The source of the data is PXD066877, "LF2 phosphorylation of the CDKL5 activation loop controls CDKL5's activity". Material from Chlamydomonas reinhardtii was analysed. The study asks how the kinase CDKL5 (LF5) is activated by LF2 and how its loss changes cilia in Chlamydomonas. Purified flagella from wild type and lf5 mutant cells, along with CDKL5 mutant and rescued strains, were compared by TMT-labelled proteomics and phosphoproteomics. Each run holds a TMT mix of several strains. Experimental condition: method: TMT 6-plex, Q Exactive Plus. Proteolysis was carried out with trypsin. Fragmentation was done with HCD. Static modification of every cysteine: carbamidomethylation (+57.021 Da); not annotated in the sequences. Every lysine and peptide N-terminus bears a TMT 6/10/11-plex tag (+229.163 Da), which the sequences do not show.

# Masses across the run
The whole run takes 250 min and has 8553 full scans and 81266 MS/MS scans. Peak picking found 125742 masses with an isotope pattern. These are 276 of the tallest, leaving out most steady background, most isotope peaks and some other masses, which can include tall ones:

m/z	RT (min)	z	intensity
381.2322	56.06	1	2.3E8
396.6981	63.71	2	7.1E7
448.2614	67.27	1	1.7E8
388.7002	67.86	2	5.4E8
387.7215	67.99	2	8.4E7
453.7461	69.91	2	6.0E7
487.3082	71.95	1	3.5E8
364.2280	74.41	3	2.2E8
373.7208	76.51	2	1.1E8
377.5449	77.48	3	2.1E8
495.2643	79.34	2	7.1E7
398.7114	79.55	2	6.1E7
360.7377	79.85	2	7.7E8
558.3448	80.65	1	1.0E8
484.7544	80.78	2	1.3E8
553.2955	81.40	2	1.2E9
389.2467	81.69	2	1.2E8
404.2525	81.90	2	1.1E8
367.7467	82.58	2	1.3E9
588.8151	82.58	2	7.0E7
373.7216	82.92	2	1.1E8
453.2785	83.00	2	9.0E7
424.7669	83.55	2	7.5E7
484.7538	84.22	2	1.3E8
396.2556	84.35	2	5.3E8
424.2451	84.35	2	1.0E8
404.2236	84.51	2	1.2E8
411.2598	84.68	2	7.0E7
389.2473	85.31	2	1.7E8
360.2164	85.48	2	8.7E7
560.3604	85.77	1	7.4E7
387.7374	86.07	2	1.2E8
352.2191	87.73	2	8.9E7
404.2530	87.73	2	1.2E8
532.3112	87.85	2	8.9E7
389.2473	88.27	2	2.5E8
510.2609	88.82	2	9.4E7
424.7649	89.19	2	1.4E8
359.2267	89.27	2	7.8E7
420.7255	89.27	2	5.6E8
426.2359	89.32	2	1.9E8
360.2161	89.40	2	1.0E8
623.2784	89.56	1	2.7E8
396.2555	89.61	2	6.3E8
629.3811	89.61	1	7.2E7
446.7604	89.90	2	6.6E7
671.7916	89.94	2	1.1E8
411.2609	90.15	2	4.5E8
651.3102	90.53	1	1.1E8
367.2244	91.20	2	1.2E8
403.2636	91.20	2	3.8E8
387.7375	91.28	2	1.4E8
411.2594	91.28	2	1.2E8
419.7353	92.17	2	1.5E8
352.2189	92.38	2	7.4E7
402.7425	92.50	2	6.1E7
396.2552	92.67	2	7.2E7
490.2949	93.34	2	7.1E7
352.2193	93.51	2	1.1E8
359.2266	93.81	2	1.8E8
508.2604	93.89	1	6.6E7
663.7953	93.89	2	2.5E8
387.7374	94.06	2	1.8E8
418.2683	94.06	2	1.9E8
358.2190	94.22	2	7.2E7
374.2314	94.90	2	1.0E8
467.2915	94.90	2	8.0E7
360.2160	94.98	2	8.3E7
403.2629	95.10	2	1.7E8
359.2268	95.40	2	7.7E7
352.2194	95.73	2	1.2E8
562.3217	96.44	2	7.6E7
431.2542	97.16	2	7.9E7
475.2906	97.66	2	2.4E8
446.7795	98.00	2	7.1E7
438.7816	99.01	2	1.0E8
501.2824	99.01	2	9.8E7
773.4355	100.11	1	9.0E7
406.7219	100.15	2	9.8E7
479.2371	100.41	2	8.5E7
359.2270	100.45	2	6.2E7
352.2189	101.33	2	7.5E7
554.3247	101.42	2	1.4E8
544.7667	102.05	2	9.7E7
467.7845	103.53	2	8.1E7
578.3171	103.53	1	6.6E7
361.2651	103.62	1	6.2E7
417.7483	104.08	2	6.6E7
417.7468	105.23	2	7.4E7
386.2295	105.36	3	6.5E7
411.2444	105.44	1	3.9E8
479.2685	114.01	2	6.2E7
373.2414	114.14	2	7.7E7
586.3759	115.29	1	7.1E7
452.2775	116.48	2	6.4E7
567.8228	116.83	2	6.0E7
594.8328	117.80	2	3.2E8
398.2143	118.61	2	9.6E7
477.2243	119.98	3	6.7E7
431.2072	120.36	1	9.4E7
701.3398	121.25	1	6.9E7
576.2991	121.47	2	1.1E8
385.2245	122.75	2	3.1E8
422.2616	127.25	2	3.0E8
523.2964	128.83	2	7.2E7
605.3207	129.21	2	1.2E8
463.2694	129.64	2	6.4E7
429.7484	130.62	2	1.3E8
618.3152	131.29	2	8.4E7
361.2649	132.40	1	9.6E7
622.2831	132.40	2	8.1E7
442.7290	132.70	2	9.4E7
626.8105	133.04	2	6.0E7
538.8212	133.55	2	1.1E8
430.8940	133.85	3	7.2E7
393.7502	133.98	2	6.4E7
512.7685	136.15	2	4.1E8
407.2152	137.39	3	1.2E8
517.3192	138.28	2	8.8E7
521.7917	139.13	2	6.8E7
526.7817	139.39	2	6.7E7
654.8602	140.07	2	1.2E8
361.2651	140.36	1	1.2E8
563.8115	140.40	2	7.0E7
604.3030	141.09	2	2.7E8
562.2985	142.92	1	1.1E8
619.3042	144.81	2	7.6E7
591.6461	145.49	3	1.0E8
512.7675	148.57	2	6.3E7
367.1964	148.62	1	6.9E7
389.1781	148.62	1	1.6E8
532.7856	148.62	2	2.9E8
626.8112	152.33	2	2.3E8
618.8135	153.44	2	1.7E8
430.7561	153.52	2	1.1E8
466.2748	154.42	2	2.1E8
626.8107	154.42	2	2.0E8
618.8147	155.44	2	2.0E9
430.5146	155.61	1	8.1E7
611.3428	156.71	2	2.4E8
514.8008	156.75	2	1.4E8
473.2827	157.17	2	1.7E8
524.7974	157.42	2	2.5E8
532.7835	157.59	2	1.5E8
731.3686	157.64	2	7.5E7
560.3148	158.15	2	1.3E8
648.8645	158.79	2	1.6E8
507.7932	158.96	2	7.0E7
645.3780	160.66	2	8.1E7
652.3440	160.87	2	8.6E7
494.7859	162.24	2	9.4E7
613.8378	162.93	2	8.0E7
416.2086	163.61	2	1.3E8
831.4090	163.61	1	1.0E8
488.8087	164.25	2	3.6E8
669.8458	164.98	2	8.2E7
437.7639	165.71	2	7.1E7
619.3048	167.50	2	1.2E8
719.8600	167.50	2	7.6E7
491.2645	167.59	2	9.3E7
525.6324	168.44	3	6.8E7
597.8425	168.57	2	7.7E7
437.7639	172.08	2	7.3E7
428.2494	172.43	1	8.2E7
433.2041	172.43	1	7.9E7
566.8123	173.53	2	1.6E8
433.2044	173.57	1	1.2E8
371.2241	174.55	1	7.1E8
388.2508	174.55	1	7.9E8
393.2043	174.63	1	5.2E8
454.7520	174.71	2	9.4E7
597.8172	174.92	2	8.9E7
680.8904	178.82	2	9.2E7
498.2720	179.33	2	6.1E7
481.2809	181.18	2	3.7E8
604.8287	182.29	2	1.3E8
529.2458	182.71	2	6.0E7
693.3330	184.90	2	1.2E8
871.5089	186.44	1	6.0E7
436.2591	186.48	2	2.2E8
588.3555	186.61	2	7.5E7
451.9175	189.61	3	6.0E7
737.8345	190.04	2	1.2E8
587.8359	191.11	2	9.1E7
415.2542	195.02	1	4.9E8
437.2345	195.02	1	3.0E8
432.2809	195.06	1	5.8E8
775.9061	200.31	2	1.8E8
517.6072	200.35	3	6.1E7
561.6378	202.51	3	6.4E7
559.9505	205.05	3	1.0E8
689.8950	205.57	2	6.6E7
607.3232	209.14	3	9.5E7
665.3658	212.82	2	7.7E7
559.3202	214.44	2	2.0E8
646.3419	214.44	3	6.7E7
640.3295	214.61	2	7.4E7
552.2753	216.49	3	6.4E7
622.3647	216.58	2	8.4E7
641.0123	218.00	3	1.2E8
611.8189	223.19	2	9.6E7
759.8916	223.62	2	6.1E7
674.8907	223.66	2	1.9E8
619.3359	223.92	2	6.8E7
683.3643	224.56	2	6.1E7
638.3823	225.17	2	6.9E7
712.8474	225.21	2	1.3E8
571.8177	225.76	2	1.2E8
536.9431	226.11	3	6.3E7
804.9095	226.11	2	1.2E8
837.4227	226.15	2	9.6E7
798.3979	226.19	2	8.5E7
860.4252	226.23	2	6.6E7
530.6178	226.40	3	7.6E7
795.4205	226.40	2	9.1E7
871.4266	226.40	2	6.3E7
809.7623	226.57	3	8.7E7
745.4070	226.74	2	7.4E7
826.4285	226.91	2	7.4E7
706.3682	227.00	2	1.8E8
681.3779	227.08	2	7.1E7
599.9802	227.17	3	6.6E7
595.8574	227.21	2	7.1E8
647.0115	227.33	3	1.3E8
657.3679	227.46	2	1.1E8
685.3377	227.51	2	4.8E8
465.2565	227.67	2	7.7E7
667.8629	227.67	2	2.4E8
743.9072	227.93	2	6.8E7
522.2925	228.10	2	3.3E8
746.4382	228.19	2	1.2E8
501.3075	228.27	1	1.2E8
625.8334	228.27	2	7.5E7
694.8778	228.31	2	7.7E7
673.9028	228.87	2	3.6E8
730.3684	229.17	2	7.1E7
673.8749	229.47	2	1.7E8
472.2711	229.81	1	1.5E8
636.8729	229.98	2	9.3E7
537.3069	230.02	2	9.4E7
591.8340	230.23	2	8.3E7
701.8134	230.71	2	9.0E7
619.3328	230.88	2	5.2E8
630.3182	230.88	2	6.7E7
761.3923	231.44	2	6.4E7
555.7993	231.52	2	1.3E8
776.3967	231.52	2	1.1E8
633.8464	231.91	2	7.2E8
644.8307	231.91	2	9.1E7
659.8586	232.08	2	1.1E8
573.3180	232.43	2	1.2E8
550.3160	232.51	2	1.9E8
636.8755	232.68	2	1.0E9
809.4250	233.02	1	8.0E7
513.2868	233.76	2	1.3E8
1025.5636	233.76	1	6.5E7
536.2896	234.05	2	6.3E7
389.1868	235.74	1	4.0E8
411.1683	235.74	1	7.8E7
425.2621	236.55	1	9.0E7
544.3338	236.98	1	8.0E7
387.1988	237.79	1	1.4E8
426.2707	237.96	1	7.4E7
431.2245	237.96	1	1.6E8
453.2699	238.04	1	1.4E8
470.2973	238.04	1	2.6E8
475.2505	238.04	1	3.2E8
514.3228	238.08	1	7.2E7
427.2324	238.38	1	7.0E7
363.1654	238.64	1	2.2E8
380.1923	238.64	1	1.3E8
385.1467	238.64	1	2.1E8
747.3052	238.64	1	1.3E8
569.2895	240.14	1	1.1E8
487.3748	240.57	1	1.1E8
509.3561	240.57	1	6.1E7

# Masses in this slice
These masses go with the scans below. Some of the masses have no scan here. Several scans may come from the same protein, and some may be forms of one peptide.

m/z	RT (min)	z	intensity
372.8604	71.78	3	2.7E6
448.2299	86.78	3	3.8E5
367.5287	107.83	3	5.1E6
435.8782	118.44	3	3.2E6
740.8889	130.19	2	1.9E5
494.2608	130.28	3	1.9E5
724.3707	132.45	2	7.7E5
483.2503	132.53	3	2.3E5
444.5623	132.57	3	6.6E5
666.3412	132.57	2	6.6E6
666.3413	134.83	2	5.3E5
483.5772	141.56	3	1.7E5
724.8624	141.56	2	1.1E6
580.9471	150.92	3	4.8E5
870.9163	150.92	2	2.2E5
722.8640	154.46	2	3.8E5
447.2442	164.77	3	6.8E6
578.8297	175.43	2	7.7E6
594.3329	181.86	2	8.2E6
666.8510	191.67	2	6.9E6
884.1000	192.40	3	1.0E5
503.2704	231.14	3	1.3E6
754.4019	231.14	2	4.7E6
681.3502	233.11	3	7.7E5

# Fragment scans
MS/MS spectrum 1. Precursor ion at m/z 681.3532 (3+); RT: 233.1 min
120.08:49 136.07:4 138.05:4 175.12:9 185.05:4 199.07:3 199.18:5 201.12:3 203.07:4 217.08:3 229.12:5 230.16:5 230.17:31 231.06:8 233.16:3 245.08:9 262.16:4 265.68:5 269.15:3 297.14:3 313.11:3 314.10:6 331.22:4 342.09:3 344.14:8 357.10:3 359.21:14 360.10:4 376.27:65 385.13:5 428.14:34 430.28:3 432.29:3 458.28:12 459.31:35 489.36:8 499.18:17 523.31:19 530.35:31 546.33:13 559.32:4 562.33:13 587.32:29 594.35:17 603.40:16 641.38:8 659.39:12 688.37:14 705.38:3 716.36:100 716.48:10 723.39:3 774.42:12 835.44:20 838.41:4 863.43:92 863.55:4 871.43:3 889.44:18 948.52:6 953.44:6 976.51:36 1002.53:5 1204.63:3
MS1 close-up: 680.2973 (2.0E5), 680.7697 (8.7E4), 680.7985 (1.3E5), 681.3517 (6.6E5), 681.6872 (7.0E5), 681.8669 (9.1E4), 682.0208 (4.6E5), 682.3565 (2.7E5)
Peak labels: 716.36: b4, 863.43: b5, 376.27: y1, 120.08: imm. F, 976.51: b6, 459.31: y2-CH4SO, 230.17: tag ion, 530.35: y3-CH4SO, 587.32: b3, 835.44: a5, 523.31: y2, 889.44: y6-CH4SO, 594.35: y3, 359.21: b1, 688.37: a4, 659.39: y4-CH4SO, 774.42: y5-CH4SO, 458.28: b2, 245.08: int. DE, 231.06: int. DD, 344.14: int. LDD, 948.52: a6, 953.44: y6, 1002.53: y7-CH4SO, 229.12: int. VE, 230.16: y2-CH4SO^2, 360.10: int. DDE, 262.16: y2^2, 838.41: y5, 331.22: a1, 203.07: int. DD-CO, 559.32: a3, 723.39: y4, 217.08: int. DE-CO, 1204.63: b8, 430.28: a2, 201.12: int. VE-CO, 342.09: int. DDE-H2O, 705.38: y4-H2O
Proposed peptide: EVEEFLLDDEAM[+15.9949]K
Posterior probability: 99%
Protein: DJ-1/PfpI domain-containing protein (CHLRE_01g004950v5, A8JFZ4)

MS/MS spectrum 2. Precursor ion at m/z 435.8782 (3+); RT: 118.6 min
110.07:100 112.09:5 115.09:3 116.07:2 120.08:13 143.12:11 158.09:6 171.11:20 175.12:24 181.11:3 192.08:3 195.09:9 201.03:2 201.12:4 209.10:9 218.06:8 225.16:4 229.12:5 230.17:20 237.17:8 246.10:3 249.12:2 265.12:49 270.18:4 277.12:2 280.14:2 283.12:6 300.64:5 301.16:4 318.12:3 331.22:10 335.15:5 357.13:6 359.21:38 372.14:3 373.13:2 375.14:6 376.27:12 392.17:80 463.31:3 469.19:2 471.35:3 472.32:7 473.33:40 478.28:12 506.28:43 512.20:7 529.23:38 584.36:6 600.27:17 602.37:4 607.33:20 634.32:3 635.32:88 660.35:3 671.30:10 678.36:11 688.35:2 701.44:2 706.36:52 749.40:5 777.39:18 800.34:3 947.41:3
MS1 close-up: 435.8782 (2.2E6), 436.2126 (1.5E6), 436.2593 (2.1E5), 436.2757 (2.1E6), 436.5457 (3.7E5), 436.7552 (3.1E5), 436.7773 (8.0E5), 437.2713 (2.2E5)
Peak labels: 110.07: imm. H, 635.32: b3, 392.17: y3, 706.36: b4, 265.12: y4^2, 506.28: b2, 529.23: y4, 359.21: b1, 175.12: y1, 230.17: tag ion, 607.33: a3, 777.39: b5, 600.27: y5, 120.08: imm. F, 478.28: a2, 678.36: a4, 671.30: y6, 331.22: a1, 209.10: int. AH, 195.09: int. HG, 218.06: int. GC, 512.20: y4-NH3, 375.14: y3-NH3, 158.09: y1-NH3, 300.64: y5^2, 335.15: y2, 112.09: imm. R-NH3, 749.40: a5, 947.41: y8, 181.11: int. AH-CO, 318.12: y2-NH3, 800.34: y7, 277.12: int. FE, 280.14: int. AAH, 688.35: b4-H2O, 249.12: int. FE-CO
Proposed peptide: EFEAAHGCR
Posterior probability: 99%
Protein: Flagellar associated protein (CHLRE_12g518050v5, A0A2K3D3W4)

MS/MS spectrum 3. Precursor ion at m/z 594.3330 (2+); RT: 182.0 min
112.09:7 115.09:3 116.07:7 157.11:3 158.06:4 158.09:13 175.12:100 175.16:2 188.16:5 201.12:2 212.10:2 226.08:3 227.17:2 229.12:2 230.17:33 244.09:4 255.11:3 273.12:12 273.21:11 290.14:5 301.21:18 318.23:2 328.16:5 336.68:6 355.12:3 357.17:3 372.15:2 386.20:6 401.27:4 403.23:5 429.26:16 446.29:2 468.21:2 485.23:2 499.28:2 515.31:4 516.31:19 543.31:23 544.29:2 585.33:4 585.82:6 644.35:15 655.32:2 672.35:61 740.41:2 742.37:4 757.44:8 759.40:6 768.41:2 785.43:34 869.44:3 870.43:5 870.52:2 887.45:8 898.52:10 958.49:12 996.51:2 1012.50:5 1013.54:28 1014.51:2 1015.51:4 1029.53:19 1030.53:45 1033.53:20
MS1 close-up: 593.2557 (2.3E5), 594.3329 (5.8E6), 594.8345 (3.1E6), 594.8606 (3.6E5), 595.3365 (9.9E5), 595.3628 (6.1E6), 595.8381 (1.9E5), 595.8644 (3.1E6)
Peak labels: 175.12: y1, 672.35: b4, 785.43: b5, 230.17: tag ion, 1013.54: b7, 543.31: b3, 516.31: y4, 301.21: b1, 429.26: b2, 644.35: a4, 158.09: y1-NH3, 273.12: y2-NH3, 273.21: a1, 898.52: b6, 757.44: a5, 887.45: y7, 112.09: imm. R-NH3, 585.82: precursor-NH3^2, 759.40: y6, 386.20: y3-NH3, 403.23: y3, 870.43: y7-NH3, 290.14: y2, 515.31: a3, 401.27: a2, 742.37: y6-NH3, 244.09: int. NE, 585.33: precursor-H2O^2, 357.17: int. NEL, 157.11: y1-H2O, 226.08: int. NE-H2O, 869.44: y7-H2O, 229.12: int. LD, 768.41: b5-NH3, 372.15: int. QNE, 996.51: b7-NH3, 655.32: b4-NH3, 227.17: int. LL, 870.52: a6, 499.28: y4-NH3, 485.23: int. QNEL, 201.12: int. LD-CO
Proposed peptide: AQNELLDR
Posterior probability: 99%
Protein: Flagellar associated protein (CHLRE_12g518050v5, A0A2K3D3W4)

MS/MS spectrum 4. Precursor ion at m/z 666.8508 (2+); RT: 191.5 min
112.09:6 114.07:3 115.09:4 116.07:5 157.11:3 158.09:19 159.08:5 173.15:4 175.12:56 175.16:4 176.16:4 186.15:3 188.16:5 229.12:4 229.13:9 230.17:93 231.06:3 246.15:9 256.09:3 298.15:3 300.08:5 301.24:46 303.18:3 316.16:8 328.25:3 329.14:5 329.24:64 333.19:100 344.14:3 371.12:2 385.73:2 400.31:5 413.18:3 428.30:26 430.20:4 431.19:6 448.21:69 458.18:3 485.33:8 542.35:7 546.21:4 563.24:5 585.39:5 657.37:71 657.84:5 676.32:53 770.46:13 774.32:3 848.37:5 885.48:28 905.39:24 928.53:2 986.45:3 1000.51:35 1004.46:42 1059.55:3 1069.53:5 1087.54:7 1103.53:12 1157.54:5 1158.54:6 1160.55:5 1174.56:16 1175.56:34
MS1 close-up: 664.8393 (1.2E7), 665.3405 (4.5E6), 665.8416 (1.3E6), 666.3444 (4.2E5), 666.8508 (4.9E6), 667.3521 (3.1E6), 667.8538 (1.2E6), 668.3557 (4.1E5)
Peak labels: 333.19: y3, 230.17: tag ion, 657.37: b5, 448.21: y4, 329.24: b1, 175.12: y1, 676.32: y6, 301.24: a1, 1004.46: y10, 1000.51: b8, 885.48: b7, 428.30: b2, 905.39: y9, 158.09: y1-NH3, 770.46: b6, 229.13: y2-NH3, 246.15: y2, 485.33: b3, 316.16: y3-NH3, 1087.54: b9, 542.35: b4, 112.09: imm. R-NH3, 431.19: y4-NH3, 400.31: a2, 563.24: y5, 1069.53: b9-H2O, 329.14: int. VGGD, 657.84: precursor-H2O^2, 848.37: y8, 159.08: int. SA, 546.21: y5-NH3, 229.12: int. DL, 430.20: y4-H2O, 344.14: int. DLD, 157.11: y1-H2O, 1059.55: a9, 231.06: int. DD, 774.32: y7-NH3, 986.45: y10-H2O
Proposed peptide: VVGGDLDDSAR
Posterior probability: 99%
Protein: Flagellar associated protein (CHLRE_12g518050v5, A0A2K3D3W4)

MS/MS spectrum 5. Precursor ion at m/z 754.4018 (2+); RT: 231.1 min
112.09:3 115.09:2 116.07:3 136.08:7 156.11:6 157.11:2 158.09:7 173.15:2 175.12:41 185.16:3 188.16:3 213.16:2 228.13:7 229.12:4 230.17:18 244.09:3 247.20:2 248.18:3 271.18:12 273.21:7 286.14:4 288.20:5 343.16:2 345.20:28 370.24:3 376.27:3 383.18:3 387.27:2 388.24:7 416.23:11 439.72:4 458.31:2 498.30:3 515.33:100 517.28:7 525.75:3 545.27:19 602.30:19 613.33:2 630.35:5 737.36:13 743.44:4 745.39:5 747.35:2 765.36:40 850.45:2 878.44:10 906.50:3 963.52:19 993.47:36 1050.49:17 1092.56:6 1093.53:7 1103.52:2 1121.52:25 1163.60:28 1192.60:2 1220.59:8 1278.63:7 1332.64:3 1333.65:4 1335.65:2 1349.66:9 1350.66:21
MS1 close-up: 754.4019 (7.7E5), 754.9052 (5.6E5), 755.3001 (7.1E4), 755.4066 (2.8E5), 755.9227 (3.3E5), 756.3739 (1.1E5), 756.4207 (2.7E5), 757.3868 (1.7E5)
Peak labels: 515.33: y5, 175.12: y1, 765.36: b5, 993.47: b7, 345.20: b1, 1163.60: y11, 1121.52: b9, 602.30: b4, 963.52: y9, 545.27: b3, 230.17: tag ion, 1050.49: b8, 737.36: a5, 271.18: y2-NH3, 416.23: b2, 878.44: b6, 1220.59: b10, 228.13: int. GAV, 1093.53: a9, 517.28: a3, 158.09: y1-NH3, 388.24: a2, 136.08: imm. Y, 1092.56: y10, 745.39: precursor-H2O^2, 288.20: y2, 630.35: y6, 229.12: int. LD, 743.44: y7, 286.14: int. LDG, 370.24: y3-NH3, 112.09: imm. R-NH3, 244.09: int. DGA, 498.30: y5-NH3, 185.16: int. VL-CO, 906.50: y8, 850.45: a6, 157.11: y1-H2O, 613.33: y6-NH3, 747.35: b5-H2O, 213.16: int. VL, 387.27: y3, 1192.60: a10, 1103.52: b9-H2O, 343.16: int. DGAV, 458.31: y4
Proposed peptide: DAEGYLDGAVLR
Posterior probability: 99%
Protein: Flagellar associated protein (CHLRE_12g518050v5, A0A2K3D3W4)

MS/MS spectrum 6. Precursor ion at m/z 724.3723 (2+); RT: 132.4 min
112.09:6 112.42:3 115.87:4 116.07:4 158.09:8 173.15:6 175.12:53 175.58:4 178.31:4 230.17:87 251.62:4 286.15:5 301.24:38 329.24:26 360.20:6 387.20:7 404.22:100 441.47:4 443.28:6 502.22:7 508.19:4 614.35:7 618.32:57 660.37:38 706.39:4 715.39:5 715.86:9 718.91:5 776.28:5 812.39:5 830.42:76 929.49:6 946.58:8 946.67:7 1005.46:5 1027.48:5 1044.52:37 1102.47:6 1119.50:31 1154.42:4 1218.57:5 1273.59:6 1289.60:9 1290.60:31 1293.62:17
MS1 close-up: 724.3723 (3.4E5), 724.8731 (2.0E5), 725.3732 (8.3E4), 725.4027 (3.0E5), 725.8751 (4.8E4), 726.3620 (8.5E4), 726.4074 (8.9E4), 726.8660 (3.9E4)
Peak labels: 404.22: y3, 230.17: tag ion, 830.42: b6, 618.32: y5, 175.12: y1, 301.24: a1, 1044.52: b8, 1119.50: y10, 329.24: b1, 715.86: precursor-NH3^2, 158.09: y1-NH3, 502.22: y4-NH3, 614.35: b4, 387.20: y3-NH3, 112.09: imm. R-NH3, 1102.47: y10-NH3, 929.49: b7, 443.28: b2, 1027.48: b8-NH3, 1005.46: y9, 715.39: b5, 286.15: y2-NH3
Proposed peptide: VNGNTDVDTQR
Posterior probability: 99%
Protein: Flagellar associated protein (CHLRE_12g518050v5, A0A2K3D3W4)

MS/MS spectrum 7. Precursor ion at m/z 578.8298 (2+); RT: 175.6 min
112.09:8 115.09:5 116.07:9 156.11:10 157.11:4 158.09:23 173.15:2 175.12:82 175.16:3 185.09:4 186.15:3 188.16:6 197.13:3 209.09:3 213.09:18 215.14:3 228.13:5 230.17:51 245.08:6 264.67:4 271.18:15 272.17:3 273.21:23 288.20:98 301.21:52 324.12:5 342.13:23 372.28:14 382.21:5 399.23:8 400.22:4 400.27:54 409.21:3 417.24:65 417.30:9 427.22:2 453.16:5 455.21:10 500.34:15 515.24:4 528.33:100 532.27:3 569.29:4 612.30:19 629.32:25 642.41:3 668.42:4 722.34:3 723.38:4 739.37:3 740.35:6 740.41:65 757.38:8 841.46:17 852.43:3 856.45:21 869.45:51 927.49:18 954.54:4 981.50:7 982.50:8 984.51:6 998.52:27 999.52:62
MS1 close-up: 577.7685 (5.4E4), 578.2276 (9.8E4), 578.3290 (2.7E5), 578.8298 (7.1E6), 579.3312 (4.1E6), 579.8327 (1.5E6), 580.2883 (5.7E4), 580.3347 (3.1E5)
Peak labels: 528.33: b3, 288.20: y2, 175.12: y1, 417.24: y3, 740.41: b5, 400.27: b2, 301.21: b1, 869.45: b6, 230.17: tag ion, 629.32: y5, 273.21: a1, 342.13: int. PDE, 158.09: y1-NH3, 856.45: y7, 612.30: y5-NH3, 213.09: int. PD, 841.46: a6, 271.18: y2-NH3, 500.34: a3, 372.28: a2, 455.21: int. PDEL, 399.23: y3-H2O, 112.09: imm. R-NH3, 757.38: y6, 740.35: y6-NH3, 245.08: int. DE, 228.13: int. VQ, 324.12: int. PDE-H2O, 185.09: int. PD-CO, 400.22: y3-NH3, 515.24: y4-NH3, 723.38: b5-NH3, 157.11: y1-H2O, 739.37: y6-H2O, 852.43: b6-NH3, 532.27: y4
Proposed peptide: AVQPDELR
Posterior probability: 99%
Protein: Flagellar associated protein (CHLRE_12g518050v5, A0A2K3D3W4)

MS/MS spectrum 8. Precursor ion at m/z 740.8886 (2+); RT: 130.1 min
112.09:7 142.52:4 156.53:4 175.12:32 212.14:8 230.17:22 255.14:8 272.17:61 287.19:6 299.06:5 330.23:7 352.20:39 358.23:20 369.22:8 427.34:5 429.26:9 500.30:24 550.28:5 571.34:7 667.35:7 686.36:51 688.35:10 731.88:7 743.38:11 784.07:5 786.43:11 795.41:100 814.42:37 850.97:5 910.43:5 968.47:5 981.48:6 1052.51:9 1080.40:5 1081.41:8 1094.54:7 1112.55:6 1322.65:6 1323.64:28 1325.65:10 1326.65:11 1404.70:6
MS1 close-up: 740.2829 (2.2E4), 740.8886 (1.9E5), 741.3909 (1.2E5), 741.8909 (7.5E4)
Peak labels: 795.41: y8, 272.17: y2, 686.36: b6, 352.20: y3-NH3, 814.42: b8, 175.12: y1, 500.30: b4, 230.17: tag ion, 358.23: b2, 786.43: a8, 743.38: b7, 1052.51: y11, 429.26: b3, 255.14: y2-NH3, 369.22: y3, 112.09: imm. R-NH3, 330.23: a2, 731.88: precursor-H2O^2, 571.34: b5, 667.35: y6, 1094.54: b11-H2O, 981.48: y10, 1112.55: b11, 287.19: b1, 910.43: y9
Proposed peptide: GAAAAN[+0.9840]GAPNSPPR
Posterior probability: 99%
Protein: Flagellar associated protein (CHLRE_12g518050v5, A0A2K3D3W4)

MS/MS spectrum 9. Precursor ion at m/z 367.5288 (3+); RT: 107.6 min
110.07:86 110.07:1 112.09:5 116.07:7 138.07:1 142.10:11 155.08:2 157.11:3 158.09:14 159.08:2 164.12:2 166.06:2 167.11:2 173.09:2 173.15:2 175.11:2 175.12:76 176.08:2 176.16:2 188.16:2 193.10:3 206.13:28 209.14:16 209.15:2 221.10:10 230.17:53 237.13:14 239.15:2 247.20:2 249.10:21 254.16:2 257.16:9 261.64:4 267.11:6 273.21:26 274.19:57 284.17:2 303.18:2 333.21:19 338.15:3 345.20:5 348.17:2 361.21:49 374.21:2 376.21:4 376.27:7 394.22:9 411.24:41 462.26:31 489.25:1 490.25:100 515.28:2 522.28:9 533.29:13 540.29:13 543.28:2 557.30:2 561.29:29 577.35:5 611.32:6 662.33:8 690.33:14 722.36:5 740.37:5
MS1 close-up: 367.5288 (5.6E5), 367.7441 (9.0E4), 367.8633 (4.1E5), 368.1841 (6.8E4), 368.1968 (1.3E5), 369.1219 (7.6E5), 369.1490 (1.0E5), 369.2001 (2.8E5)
Peak labels: 490.25: b2, 110.07: imm. H, 175.12: y1, 274.19: y2, 230.17: tag ion, 361.21: b1, 411.24: y3, 462.26: a2, 561.29: b3, 206.13: y3^2, 249.10: int. EH-H2O, 333.21: a1, 209.14: int. HV-CO, 237.13: int. HV, 158.09: y1-NH3, 690.33: b4, 533.29: a3, 540.29: y4, 522.28: y4-H2O, 257.16: y2-NH3, 394.22: y3-NH3, 662.33: a4, 611.32: y5, 267.11: int. EH, 112.09: imm. R-NH3, 740.37: y6, 722.36: y6-H2O, 261.64: y4-H2O^2, 338.15: int. AEH, 157.11: y1-H2O, 543.28: b3-H2O
Proposed peptide: MEAEHVR
Posterior probability: 99%
Protein: Flagellar associated protein (CHLRE_12g518050v5, A0A2K3D3W4)

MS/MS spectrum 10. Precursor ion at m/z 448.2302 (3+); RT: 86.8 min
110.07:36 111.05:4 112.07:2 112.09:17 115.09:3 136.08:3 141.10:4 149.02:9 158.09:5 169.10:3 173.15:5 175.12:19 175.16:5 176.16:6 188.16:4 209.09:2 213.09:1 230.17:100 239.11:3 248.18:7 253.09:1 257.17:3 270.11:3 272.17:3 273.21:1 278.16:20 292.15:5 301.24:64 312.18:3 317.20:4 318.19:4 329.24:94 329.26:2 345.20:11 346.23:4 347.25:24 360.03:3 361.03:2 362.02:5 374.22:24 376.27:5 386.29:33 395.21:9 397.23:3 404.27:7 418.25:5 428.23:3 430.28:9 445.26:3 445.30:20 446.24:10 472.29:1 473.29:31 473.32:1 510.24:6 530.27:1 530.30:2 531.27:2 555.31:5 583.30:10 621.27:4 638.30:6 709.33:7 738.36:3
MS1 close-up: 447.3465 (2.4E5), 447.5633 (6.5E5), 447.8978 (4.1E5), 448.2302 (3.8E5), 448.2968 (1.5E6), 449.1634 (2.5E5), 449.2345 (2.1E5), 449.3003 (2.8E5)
Peak labels: 230.17: tag ion, 110.07: imm. H, 473.29: b3, 374.22: b2, 445.30: a3, 175.12: y1, 112.09: imm. R-NH3, 395.21: y3-CH4SO, 709.33: y6-CH4SO, 510.24: y4-CH4SO, 638.30: y5-CH4SO, 158.09: y1-NH3, 317.20: b1, 346.23: a2, 312.18: y2
Proposed peptide: SGVPAQDM[+15.9949]HR
Posterior probability: 95%
Protein: Flagellar associated protein (CHLRE_12g518050v5, A0A2K3D3W4)

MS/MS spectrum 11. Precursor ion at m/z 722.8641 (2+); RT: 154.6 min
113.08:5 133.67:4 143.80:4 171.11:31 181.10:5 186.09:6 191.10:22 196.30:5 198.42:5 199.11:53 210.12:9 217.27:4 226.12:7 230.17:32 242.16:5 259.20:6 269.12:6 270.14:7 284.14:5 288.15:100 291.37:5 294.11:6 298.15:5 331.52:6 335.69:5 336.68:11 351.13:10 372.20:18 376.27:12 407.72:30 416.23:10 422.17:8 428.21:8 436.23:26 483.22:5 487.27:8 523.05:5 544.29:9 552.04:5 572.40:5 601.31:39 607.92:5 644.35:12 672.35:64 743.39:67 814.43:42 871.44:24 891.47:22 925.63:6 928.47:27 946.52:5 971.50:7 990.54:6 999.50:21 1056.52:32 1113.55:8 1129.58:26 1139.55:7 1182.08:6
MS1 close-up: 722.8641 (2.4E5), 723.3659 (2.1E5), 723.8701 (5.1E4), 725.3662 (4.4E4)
Peak labels: 288.15: y3, 743.39: b7, 672.35: b6, 199.11: int. TP, 814.43: b8, 601.31: b5, 230.17: tag ion, 1056.52: b12, 171.11: int. TP-CO, 928.47: b10, 871.44: b9, 191.10: y2, 999.50: b11, 644.35: a6, 416.23: b2, 544.29: b4, 487.27: b3, 428.21: y5-H2O, 1139.55: b13-H2O, 270.14: y3-H2O, 971.50: a11, 259.20: a1, 186.09: int. AGG, 181.10: int. TP-H2O
Proposed peptide: GEAGGAAAGGAGTPTA
Posterior probability: 99%
Protein: Uncharacterized protein (CHLRE_08g381516v5, A0A2K3DI16)

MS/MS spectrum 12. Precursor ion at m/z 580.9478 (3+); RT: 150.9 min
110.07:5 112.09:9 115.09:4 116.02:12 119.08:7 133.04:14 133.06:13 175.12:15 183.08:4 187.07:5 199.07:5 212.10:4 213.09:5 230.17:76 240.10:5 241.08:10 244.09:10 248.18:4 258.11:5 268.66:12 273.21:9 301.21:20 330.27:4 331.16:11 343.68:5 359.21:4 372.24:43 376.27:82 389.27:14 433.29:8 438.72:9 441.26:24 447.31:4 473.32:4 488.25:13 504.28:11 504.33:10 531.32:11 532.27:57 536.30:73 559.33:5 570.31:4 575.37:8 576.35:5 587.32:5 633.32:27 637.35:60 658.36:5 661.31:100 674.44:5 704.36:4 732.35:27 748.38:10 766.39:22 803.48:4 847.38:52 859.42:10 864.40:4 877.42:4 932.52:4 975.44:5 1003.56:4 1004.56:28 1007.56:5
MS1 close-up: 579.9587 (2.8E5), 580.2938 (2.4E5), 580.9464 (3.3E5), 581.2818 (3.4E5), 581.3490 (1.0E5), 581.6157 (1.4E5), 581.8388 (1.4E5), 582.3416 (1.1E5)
Peak labels: 661.31: b4, 376.27: y1, 230.17: tag ion, 536.30: y2, 637.35: y3, 532.27: b3, 847.38: b6, 372.24: b2, 633.32: a4, 732.35: b5, 766.39: y4, 301.21: b1, 133.04: imm. C(cam), 268.66: y2^2, 504.28: a3, 748.38: y4-H2O, 244.09: int. DQ, 438.72: y5-H2O^2, 273.21: a1, 240.10: int. QE-H2O, 258.11: int. QE, 975.44: b7, 187.07: int. AD, 877.42: y5-NH3, 704.36: a5
Proposed peptide: AACEADQETCK
Posterior probability: 99%
Protein: DC-UbP/UBTD2 N-terminal domain-containing protein (CHLRE_12g538950v5, A0A2K3D5C8)

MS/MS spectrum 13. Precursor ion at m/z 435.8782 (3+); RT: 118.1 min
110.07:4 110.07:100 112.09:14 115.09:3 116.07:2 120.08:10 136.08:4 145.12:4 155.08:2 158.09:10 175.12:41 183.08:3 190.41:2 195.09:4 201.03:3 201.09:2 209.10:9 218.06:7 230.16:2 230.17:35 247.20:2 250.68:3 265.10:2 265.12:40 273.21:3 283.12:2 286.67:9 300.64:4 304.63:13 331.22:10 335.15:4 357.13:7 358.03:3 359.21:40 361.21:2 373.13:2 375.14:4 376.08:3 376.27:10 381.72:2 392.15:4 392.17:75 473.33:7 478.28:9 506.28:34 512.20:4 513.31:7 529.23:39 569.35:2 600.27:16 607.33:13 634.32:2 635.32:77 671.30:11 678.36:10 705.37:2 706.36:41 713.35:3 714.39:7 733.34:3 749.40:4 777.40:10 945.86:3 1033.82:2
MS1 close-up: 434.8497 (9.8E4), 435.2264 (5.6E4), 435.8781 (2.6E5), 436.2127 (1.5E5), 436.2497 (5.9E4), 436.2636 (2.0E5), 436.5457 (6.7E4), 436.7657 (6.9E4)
Same precursor as scan 2. The peaks in common include scan 2's y1, y2, y3, y4, y4^2, y5, y5^2 and y6.
Peak labels: 110.07: imm. H, 635.32: b3, 392.17: y3, 175.12: y1, 706.36: b4, 359.21: b1, 265.12: y4^2, 529.23: y4, 230.17: tag ion, 506.28: b2, 600.27: y5, 112.09: imm. R-NH3, 607.33: a3, 671.30: y6, 678.36: a4, 777.40: b5, 120.08: imm. F, 331.22: a1, 158.09: y1-NH3, 478.28: a2, 209.10: int. AH, 218.06: int. GC, 375.14: y3-NH3, 300.64: y5^2, 335.15: y2, 195.09: int. HG, 512.20: y4-NH3, 749.40: a5, 183.08: int. EA-H2O, 201.09: int. EA
Proposed peptide: EFEAAHGCR
Posterior probability: 99%
Protein: Flagellar associated protein (CHLRE_12g518050v5, A0A2K3D3W4)

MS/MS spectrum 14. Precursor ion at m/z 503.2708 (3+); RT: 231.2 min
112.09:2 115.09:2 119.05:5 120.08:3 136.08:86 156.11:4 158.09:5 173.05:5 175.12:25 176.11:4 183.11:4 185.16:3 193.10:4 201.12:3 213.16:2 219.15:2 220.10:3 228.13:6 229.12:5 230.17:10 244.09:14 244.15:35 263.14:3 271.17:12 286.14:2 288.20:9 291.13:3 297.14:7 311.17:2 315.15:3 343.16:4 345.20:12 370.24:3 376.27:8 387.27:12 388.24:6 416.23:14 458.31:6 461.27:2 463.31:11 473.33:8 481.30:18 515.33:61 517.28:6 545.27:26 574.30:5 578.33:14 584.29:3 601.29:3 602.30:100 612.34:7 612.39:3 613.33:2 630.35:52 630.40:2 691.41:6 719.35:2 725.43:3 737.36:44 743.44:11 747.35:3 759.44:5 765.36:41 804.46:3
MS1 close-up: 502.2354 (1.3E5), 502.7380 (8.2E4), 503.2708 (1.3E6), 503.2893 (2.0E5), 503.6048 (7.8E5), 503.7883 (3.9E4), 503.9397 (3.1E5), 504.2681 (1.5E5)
The same neutral mass as scan 5, at another charge and at about the same time. Recurring here: scan 5's b5, y1, y2, y3, y4, y5, y6 and y7.
Peak labels: 602.30: b4, 136.08: imm. Y, 515.33: y5, 630.35: y6, 737.36: a5, 765.36: b5, 545.27: b3, 175.12: y1, 416.23: b2, 244.09: int. DGA, 345.20: b1, 271.17: y2-NH3, 387.27: y3, 743.44: y7, 230.17: tag ion, 288.20: y2, 612.34: y6-H2O, 458.31: y4, 517.28: a3, 228.13: int. GAV, 388.24: a2, 158.09: y1-NH3, 229.12: int. LD, 173.05: int. DG, 574.30: a4, 343.16: int. DGAV, 725.43: y7-H2O, 584.29: b4-H2O, 185.16: int. VL-CO, 747.35: b5-H2O, 201.12: int. LD-CO, 370.24: y3-NH3, 112.09: imm. R-NH3, 613.33: y6-NH3, 286.14: int. LDG, 213.16: int. VL
Proposed peptide: DAEGYLDGAVLR
Posterior probability: 99%
Protein: Flagellar associated protein (CHLRE_12g518050v5, A0A2K3D3W4)

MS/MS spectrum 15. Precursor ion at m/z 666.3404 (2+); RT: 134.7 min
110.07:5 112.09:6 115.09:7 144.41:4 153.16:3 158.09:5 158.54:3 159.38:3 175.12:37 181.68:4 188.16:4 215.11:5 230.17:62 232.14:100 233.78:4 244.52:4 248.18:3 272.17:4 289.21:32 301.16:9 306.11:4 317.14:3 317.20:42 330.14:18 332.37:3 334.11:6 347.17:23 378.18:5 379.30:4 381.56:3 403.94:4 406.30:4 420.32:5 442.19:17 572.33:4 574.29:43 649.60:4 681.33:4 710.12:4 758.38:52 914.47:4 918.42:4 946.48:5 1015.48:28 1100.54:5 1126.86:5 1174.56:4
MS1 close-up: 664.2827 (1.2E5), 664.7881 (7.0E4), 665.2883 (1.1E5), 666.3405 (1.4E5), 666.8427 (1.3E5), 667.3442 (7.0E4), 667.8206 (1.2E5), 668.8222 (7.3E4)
Peak labels: 232.14: y2, 230.17: tag ion, 758.38: b6, 574.29: y6, 317.20: b1, 175.12: y1, 289.21: a1, 1015.48: y11, 347.17: y3, 330.14: y3-NH3, 442.19: int. PGTAD, 112.09: imm. R-NH3, 1100.54: b10, 158.09: y1-NH3, 215.11: y2-NH3, 918.42: y10, 914.47: b8, 572.33: b4
Proposed peptide: SPGTADVGAN[+0.9840]GR
Posterior probability: 99%
Protein: Flagellar associated protein (CHLRE_12g518050v5, A0A2K3D3W4)

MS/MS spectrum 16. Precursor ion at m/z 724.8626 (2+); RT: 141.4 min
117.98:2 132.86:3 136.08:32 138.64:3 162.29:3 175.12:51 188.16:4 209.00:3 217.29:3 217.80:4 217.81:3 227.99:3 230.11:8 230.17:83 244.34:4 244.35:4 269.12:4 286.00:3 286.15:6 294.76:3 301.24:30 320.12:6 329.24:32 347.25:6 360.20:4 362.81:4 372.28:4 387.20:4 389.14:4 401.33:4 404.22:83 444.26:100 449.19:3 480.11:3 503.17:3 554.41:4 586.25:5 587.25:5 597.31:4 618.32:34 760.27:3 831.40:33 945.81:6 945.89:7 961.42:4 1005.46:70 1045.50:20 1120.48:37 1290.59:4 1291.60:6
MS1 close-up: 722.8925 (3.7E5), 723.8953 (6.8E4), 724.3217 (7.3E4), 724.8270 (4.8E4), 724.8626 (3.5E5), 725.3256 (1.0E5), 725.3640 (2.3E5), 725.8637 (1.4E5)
Against scan 6, this peptide measures about 0.98 Da heavier. Recurring here: scan 6's b1, y1, y3, y5 and y9. Shifted by that mass: that scan's b2 to 444.26, b6 to 831.40, b8 to 1045.50, y10 to 1120.48.
Peak labels: 444.26: b2, 404.22: y3, 230.17: tag ion, 1005.46: y9, 175.12: y1, 1120.48: y10, 618.32: y5, 831.40: b6, 329.24: b1, 301.24: a1, 1045.50: b8, 230.11: int. TQ, 286.15: y2-NH3, 387.20: y3-NH3, 597.31: b4-H2O
Proposed peptide: VN[+0.9840]GNTDVDTQR
Posterior probability: 99%
Protein: Flagellar associated protein (CHLRE_12g518050v5, A0A2K3D3W4)

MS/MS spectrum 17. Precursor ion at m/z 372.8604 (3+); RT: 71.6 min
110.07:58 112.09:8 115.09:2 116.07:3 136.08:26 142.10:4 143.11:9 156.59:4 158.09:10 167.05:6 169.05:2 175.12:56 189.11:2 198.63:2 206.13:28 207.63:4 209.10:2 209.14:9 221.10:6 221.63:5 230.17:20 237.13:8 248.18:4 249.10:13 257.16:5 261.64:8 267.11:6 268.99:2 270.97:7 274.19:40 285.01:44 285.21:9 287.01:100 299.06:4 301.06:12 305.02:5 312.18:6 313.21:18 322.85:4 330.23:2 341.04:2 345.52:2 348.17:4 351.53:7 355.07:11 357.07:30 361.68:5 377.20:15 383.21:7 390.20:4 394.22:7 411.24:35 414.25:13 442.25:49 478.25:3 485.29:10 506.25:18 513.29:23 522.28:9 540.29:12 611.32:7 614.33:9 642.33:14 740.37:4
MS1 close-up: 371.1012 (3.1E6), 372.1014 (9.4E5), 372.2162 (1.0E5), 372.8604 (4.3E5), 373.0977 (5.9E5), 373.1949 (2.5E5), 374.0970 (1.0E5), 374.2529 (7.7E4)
Compared with scan 9, the neutral mass is about 15.99 Da heavier. Shared peaks include that scan's y1, y2, y3, y3^2, y4, y5 and y6. Moved by the same mass: scan 9's b1 to 377.20, b2 to 506.25.
Peak labels: 110.07: imm. H, 175.12: y1, 442.25: b2-CH4SO, 274.19: y2, 411.24: y3, 206.13: y3^2, 513.29: b3-CH4SO, 230.17: tag ion, 506.25: b2, 377.20: b1, 642.33: b4-CH4SO, 540.29: y4, 158.09: y1-NH3, 522.28: y4-H2O, 112.09: imm. R-NH3, 261.64: y4-H2O^2, 351.53: precursor-CH4SO^3, 394.22: y3-NH3, 611.32: y5, 257.16: y2-NH3, 361.68: y6-H2O^2, 740.37: y6, 478.25: a2
Proposed peptide: M[+15.9949]EAEHVR
Posterior probability: 99%
Protein: Flagellar associated protein (CHLRE_12g518050v5, A0A2K3D3W4)

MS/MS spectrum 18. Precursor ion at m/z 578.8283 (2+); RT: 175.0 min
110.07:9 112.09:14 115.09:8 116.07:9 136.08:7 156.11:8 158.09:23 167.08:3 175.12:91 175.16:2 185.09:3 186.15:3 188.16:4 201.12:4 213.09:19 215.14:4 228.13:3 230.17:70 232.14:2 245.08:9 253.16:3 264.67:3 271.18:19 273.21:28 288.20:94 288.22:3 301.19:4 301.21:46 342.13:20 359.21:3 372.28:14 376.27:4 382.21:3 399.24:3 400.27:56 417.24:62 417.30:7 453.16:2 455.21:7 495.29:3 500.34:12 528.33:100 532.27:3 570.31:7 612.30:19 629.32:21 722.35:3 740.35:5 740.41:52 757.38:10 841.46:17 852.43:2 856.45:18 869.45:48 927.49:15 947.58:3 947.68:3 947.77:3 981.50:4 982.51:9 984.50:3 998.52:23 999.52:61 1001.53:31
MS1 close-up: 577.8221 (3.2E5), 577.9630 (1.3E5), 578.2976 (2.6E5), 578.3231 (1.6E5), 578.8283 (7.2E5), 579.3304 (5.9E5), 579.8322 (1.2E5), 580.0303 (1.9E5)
The same precursor as scan 7. Recurring here: that scan's b6, y1, y2, y3, y4, y5, y6 and y7.
Peak labels: 528.33: b3, 288.20: y2, 175.12: y1, 230.17: tag ion, 417.24: y3, 400.27: b2, 740.41: b5, 869.45: b6, 301.21: b1, 273.21: a1, 158.09: y1-NH3, 629.32: y5, 342.13: int. PDE, 213.09: int. PD, 271.18: y2-NH3, 612.30: y5-NH3, 856.45: y7, 841.46: a6, 112.09: imm. R-NH3, 372.28: a2, 500.34: a3, 757.38: y6, 245.08: int. DE, 570.31: precursor-NH3^2, 455.21: int. PDEL, 740.35: y6-NH3, 532.27: y4, 399.24: y3-H2O, 228.13: int. VQ, 185.09: int. PD-CO, 852.43: b6-NH3
Proposed peptide: AVQPDELR
Posterior probability: 99%
Protein: Flagellar associated protein (CHLRE_12g518050v5, A0A2K3D3W4)

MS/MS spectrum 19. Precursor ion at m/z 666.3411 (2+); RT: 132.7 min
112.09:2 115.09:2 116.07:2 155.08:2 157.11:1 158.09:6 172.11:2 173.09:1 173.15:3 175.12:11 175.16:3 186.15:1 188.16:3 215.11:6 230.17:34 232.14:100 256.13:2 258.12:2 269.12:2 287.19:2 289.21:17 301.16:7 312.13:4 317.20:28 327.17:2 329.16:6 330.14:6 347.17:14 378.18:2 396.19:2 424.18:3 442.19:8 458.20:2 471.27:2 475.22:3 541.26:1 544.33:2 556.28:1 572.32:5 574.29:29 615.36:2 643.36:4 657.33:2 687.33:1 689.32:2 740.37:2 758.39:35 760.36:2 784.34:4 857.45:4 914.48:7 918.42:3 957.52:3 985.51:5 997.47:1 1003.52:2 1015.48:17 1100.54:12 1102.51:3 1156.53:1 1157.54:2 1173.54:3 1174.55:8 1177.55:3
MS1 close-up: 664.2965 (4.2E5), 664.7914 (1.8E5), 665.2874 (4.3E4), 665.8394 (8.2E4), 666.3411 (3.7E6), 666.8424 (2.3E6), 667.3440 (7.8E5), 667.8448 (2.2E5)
Same precursor as scan 15, but 2 min earlier. The peaks in common include that scan's b8, b10, y1, y2, y3, y6, y10 and y11.
Peak labels: 232.14: y2, 758.39: b6, 230.17: tag ion, 574.29: y6, 317.20: b1, 1015.48: y11, 289.21: a1, 347.17: y3, 1100.54: b10, 175.12: y1, 442.19: int. PGTAD, 914.48: b8, 158.09: y1-NH3, 215.11: y2-NH3, 329.16: y3-H2O, 330.14: y3-NH3, 572.32: b4, 985.51: b9, 857.45: b7, 643.36: b5, 475.22: y5, 918.42: y10, 957.52: a9, 471.27: b3, 689.32: y7, 112.09: imm. R-NH3, 657.33: precursor-H2O^2, 155.08: int. PG, 458.20: y5-NH3, 740.37: b6-H2O, 544.33: a4, 327.17: int. PGTA, 760.36: y8, 615.36: a5, 256.13: int. PGT, 997.47: y11-H2O, 157.11: y1-H2O, 173.09: int. TA, 541.26: int. PGTADV
Proposed peptide: SPGTADVGAN[+0.9840]GR
Posterior probability: 99%
Protein: Flagellar associated protein (CHLRE_12g518050v5, A0A2K3D3W4)

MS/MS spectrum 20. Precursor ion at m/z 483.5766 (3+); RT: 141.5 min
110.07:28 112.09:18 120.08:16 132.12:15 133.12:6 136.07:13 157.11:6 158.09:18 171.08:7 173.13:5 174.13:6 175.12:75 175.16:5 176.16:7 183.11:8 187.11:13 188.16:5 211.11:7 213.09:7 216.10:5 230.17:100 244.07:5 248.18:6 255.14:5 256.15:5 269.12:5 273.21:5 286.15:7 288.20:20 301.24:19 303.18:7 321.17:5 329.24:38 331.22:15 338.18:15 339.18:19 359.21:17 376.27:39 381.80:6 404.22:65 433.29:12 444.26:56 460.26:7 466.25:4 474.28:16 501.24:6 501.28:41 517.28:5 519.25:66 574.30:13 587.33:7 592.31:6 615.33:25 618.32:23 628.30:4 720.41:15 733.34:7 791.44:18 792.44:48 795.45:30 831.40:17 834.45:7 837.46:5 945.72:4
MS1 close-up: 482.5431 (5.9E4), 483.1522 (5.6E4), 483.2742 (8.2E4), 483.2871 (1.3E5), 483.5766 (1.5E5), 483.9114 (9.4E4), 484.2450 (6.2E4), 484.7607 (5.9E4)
The same neutral mass as scan 16, in a different charge state and at about the same time. Recurring here: that scan's b1, b2, b6, y1, y3 and y5.
Peak labels: 230.17: tag ion, 175.12: y1, 519.25: y4, 404.22: y3, 444.26: b2, 501.28: b3, 329.24: b1, 615.33: b4, 618.32: y5, 301.24: a1, 112.09: imm. R-NH3, 158.09: y1-NH3, 831.40: b6, 286.15: y2-NH3, 587.33: a4, 733.34: y6, 303.18: y2, 157.11: y1-H2O, 501.24: y4-H2O, 216.10: int. NT
Proposed peptide: VN[+0.9840]GNTDVDTQR
Posterior probability: 99%
Protein: Flagellar associated protein (CHLRE_12g518050v5, A0A2K3D3W4)

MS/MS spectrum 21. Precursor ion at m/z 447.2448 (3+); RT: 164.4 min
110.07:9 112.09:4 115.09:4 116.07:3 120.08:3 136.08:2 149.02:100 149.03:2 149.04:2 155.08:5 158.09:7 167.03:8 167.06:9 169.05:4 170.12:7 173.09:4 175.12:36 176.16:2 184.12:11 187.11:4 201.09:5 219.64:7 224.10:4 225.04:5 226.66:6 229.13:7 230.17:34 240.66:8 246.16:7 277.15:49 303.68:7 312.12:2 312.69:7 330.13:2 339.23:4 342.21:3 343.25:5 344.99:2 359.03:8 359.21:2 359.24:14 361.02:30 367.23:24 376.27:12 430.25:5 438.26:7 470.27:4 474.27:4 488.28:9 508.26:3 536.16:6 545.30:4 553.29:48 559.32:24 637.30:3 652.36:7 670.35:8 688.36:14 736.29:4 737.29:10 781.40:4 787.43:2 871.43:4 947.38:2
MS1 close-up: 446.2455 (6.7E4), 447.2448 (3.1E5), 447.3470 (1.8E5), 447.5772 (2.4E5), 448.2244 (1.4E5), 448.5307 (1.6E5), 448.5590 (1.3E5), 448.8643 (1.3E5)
Peak labels: 277.15: b3^2, 553.29: b3, 175.12: y1, 230.17: tag ion, 367.23: b1, 559.32: y5, 359.24: y3, 688.36: y6, 184.12: b1^2, 110.07: imm. H, 488.28: y4, 670.35: y6-H2O, 158.09: y1-NH3, 229.13: y2-NH3, 438.26: b2, 246.16: y2, 652.36: b4, 219.64: b2^2, 201.09: int. EA, 470.27: y4-H2O, 781.40: b5, 339.23: a1, 112.09: imm. R-NH3, 173.09: int. EA-CO, 342.21: y3-NH3, 787.43: y7, 312.12: int. EAE-H2O, 330.13: int. EAE
Proposed peptide: HADVEAELAR
Posterior probability: 99%
Protein: Flagellar associated protein (CHLRE_12g518050v5, A0A2K3D3W4)

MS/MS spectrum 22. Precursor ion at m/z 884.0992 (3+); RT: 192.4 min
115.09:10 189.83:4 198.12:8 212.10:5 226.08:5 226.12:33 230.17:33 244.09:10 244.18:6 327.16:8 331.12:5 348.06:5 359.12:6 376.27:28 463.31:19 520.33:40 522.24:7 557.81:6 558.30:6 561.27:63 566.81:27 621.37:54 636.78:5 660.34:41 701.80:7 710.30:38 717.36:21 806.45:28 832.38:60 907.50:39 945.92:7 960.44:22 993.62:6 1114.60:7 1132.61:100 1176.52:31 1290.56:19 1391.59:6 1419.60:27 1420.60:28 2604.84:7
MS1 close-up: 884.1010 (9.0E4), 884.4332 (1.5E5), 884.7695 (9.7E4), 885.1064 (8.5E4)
Peak labels: 1132.61: y9, 561.27: b3, 832.38: b6, 621.37: y4, 660.34: b4, 520.33: y3, 907.50: y7, 226.12: int. PQ, 230.17: tag ion, 1176.52: b9, 806.45: y6, 376.27: y1, 1420.60: b11+i, 1419.60: b11, 566.81: y9^2, 960.44: b7, 717.36: b5, 1290.56: b10, 463.31: y2, 244.09: int. DQ, 198.12: int. PQ-CO, 327.16: int. PQT, 1114.60: y9-H2O, 557.81: y9-H2O^2, 558.30: y9-NH3^2, 359.12: int. DNE, 331.12: int. TDN
Proposed peptide: ESDVGDQTDNEVPQTGQTGSK
Posterior probability: 99%
Protein: EF-hand domain-containing protein (CHLRE_07g334450v5, A0A2K3DK57)

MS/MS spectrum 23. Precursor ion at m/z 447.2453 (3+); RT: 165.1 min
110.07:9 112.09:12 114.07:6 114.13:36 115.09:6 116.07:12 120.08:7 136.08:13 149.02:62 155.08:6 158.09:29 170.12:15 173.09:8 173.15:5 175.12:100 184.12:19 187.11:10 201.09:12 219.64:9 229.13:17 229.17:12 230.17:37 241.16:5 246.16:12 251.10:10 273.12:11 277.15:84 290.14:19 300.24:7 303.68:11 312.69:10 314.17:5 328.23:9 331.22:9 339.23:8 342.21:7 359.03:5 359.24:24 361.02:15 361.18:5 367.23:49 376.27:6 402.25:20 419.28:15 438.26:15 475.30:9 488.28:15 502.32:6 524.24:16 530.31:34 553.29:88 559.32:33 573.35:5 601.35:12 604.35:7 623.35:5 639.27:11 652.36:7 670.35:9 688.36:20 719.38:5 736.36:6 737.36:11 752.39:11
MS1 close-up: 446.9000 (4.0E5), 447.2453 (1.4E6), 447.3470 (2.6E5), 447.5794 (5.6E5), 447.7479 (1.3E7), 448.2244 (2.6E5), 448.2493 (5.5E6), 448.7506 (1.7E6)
The same precursor as scan 21. Shared peaks include that scan's b3^2, b4, y1, y2, y3, y4, y5 and y6.
Peak labels: 175.12: y1, 553.29: b3, 277.15: b3^2, 367.23: b1, 230.17: tag ion, 559.32: y5, 158.09: y1-NH3, 359.24: y3, 688.36: y6, 184.12: b1^2, 229.13: y2-NH3, 438.26: b2, 488.28: y4, 246.16: y2, 201.09: int. EA, 112.09: imm. R-NH3, 219.64: b2^2, 670.35: y6-H2O, 110.07: imm. H, 339.23: a1, 173.09: int. EA-CO, 652.36: b4, 342.21: y3-NH3, 314.17: int. AEL
Proposed peptide: HADVEAELAR
Posterior probability: 99%
Protein: Flagellar associated protein (CHLRE_12g518050v5, A0A2K3D3W4)

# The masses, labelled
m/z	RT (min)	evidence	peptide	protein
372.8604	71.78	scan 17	M[+15.9949]EAEHVR	Flagellar associated protein (A0A2K3D3W4)
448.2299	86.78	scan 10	SGVPAQDM[+15.9949]HR	Flagellar associated protein (A0A2K3D3W4)
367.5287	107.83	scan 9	MEAEHVR	Flagellar associated protein (A0A2K3D3W4)
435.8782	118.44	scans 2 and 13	EFEAAHGCR	Flagellar associated protein (A0A2K3D3W4)
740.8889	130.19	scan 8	GAAAAN[+0.9840]GAPNSPPR	Flagellar associated protein (A0A2K3D3W4)
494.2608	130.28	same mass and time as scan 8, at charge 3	GAAAAN[+0.9840]GAPNSPPR	Flagellar associated protein (A0A2K3D3W4)
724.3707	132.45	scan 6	VNGNTDVDTQR	Flagellar associated protein (A0A2K3D3W4)
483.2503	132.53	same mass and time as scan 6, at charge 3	VNGNTDVDTQR	Flagellar associated protein (A0A2K3D3W4)
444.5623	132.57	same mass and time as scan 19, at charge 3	SPGTADVGAN[+0.9840]GR	Flagellar associated protein (A0A2K3D3W4)
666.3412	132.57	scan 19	SPGTADVGAN[+0.9840]GR	Flagellar associated protein (A0A2K3D3W4)
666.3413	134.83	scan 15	SPGTADVGAN[+0.9840]GR	Flagellar associated protein (A0A2K3D3W4)
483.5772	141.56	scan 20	VN[+0.9840]GNTDVDTQR	Flagellar associated protein (A0A2K3D3W4)
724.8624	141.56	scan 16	VN[+0.9840]GNTDVDTQR	Flagellar associated protein (A0A2K3D3W4)
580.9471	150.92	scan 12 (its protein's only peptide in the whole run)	AACEADQETCK	DC-UbP/UBTD2 N-terminal domain-containing protein (A0A2K3D5C8) (rests on one peptide)
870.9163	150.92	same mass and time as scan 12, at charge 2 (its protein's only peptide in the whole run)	AACEADQETCK	DC-UbP/UBTD2 N-terminal domain-containing protein (A0A2K3D5C8) (rests on one peptide)
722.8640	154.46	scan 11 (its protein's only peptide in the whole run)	GEAGGAAAGGAGTPTA	Uncharacterized protein (A0A2K3DI16) (rests on one peptide)
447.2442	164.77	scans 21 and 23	HADVEAELAR	Flagellar associated protein (A0A2K3D3W4)
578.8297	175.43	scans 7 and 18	AVQPDELR	Flagellar associated protein (A0A2K3D3W4)
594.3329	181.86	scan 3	AQNELLDR	Flagellar associated protein (A0A2K3D3W4)
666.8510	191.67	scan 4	VVGGDLDDSAR	Flagellar associated protein (A0A2K3D3W4)
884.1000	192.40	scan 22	ESDVGDQTDNEVPQTGQTGSK	EF-hand domain-containing protein (A0A2K3DK57)
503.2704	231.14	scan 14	DAEGYLDGAVLR	Flagellar associated protein (A0A2K3D3W4)
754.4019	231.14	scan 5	DAEGYLDGAVLR	Flagellar associated protein (A0A2K3D3W4)
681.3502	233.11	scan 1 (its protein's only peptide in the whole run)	EVEEFLLDDEAM[+15.9949]K	DJ-1/PfpI domain-containing protein (A8JFZ4) (rests on one peptide)

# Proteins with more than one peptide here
- Scans 2, 3, 4, 5, 6, 7, 8, 9, 10, 13, 14, 15, 16, 17, 18, 19, 20, 21 and 23: 11 peptides of Flagellar associated protein (CHLRE_12g518050v5, A0A2K3D3W4). These scans cover residues 220-231, 392-405, 460-471, 568-574, 577-586, 589-596, 623-630, 687-696, 1049-1057, 1104-1114 and 1303-1313 of its 1468 residues.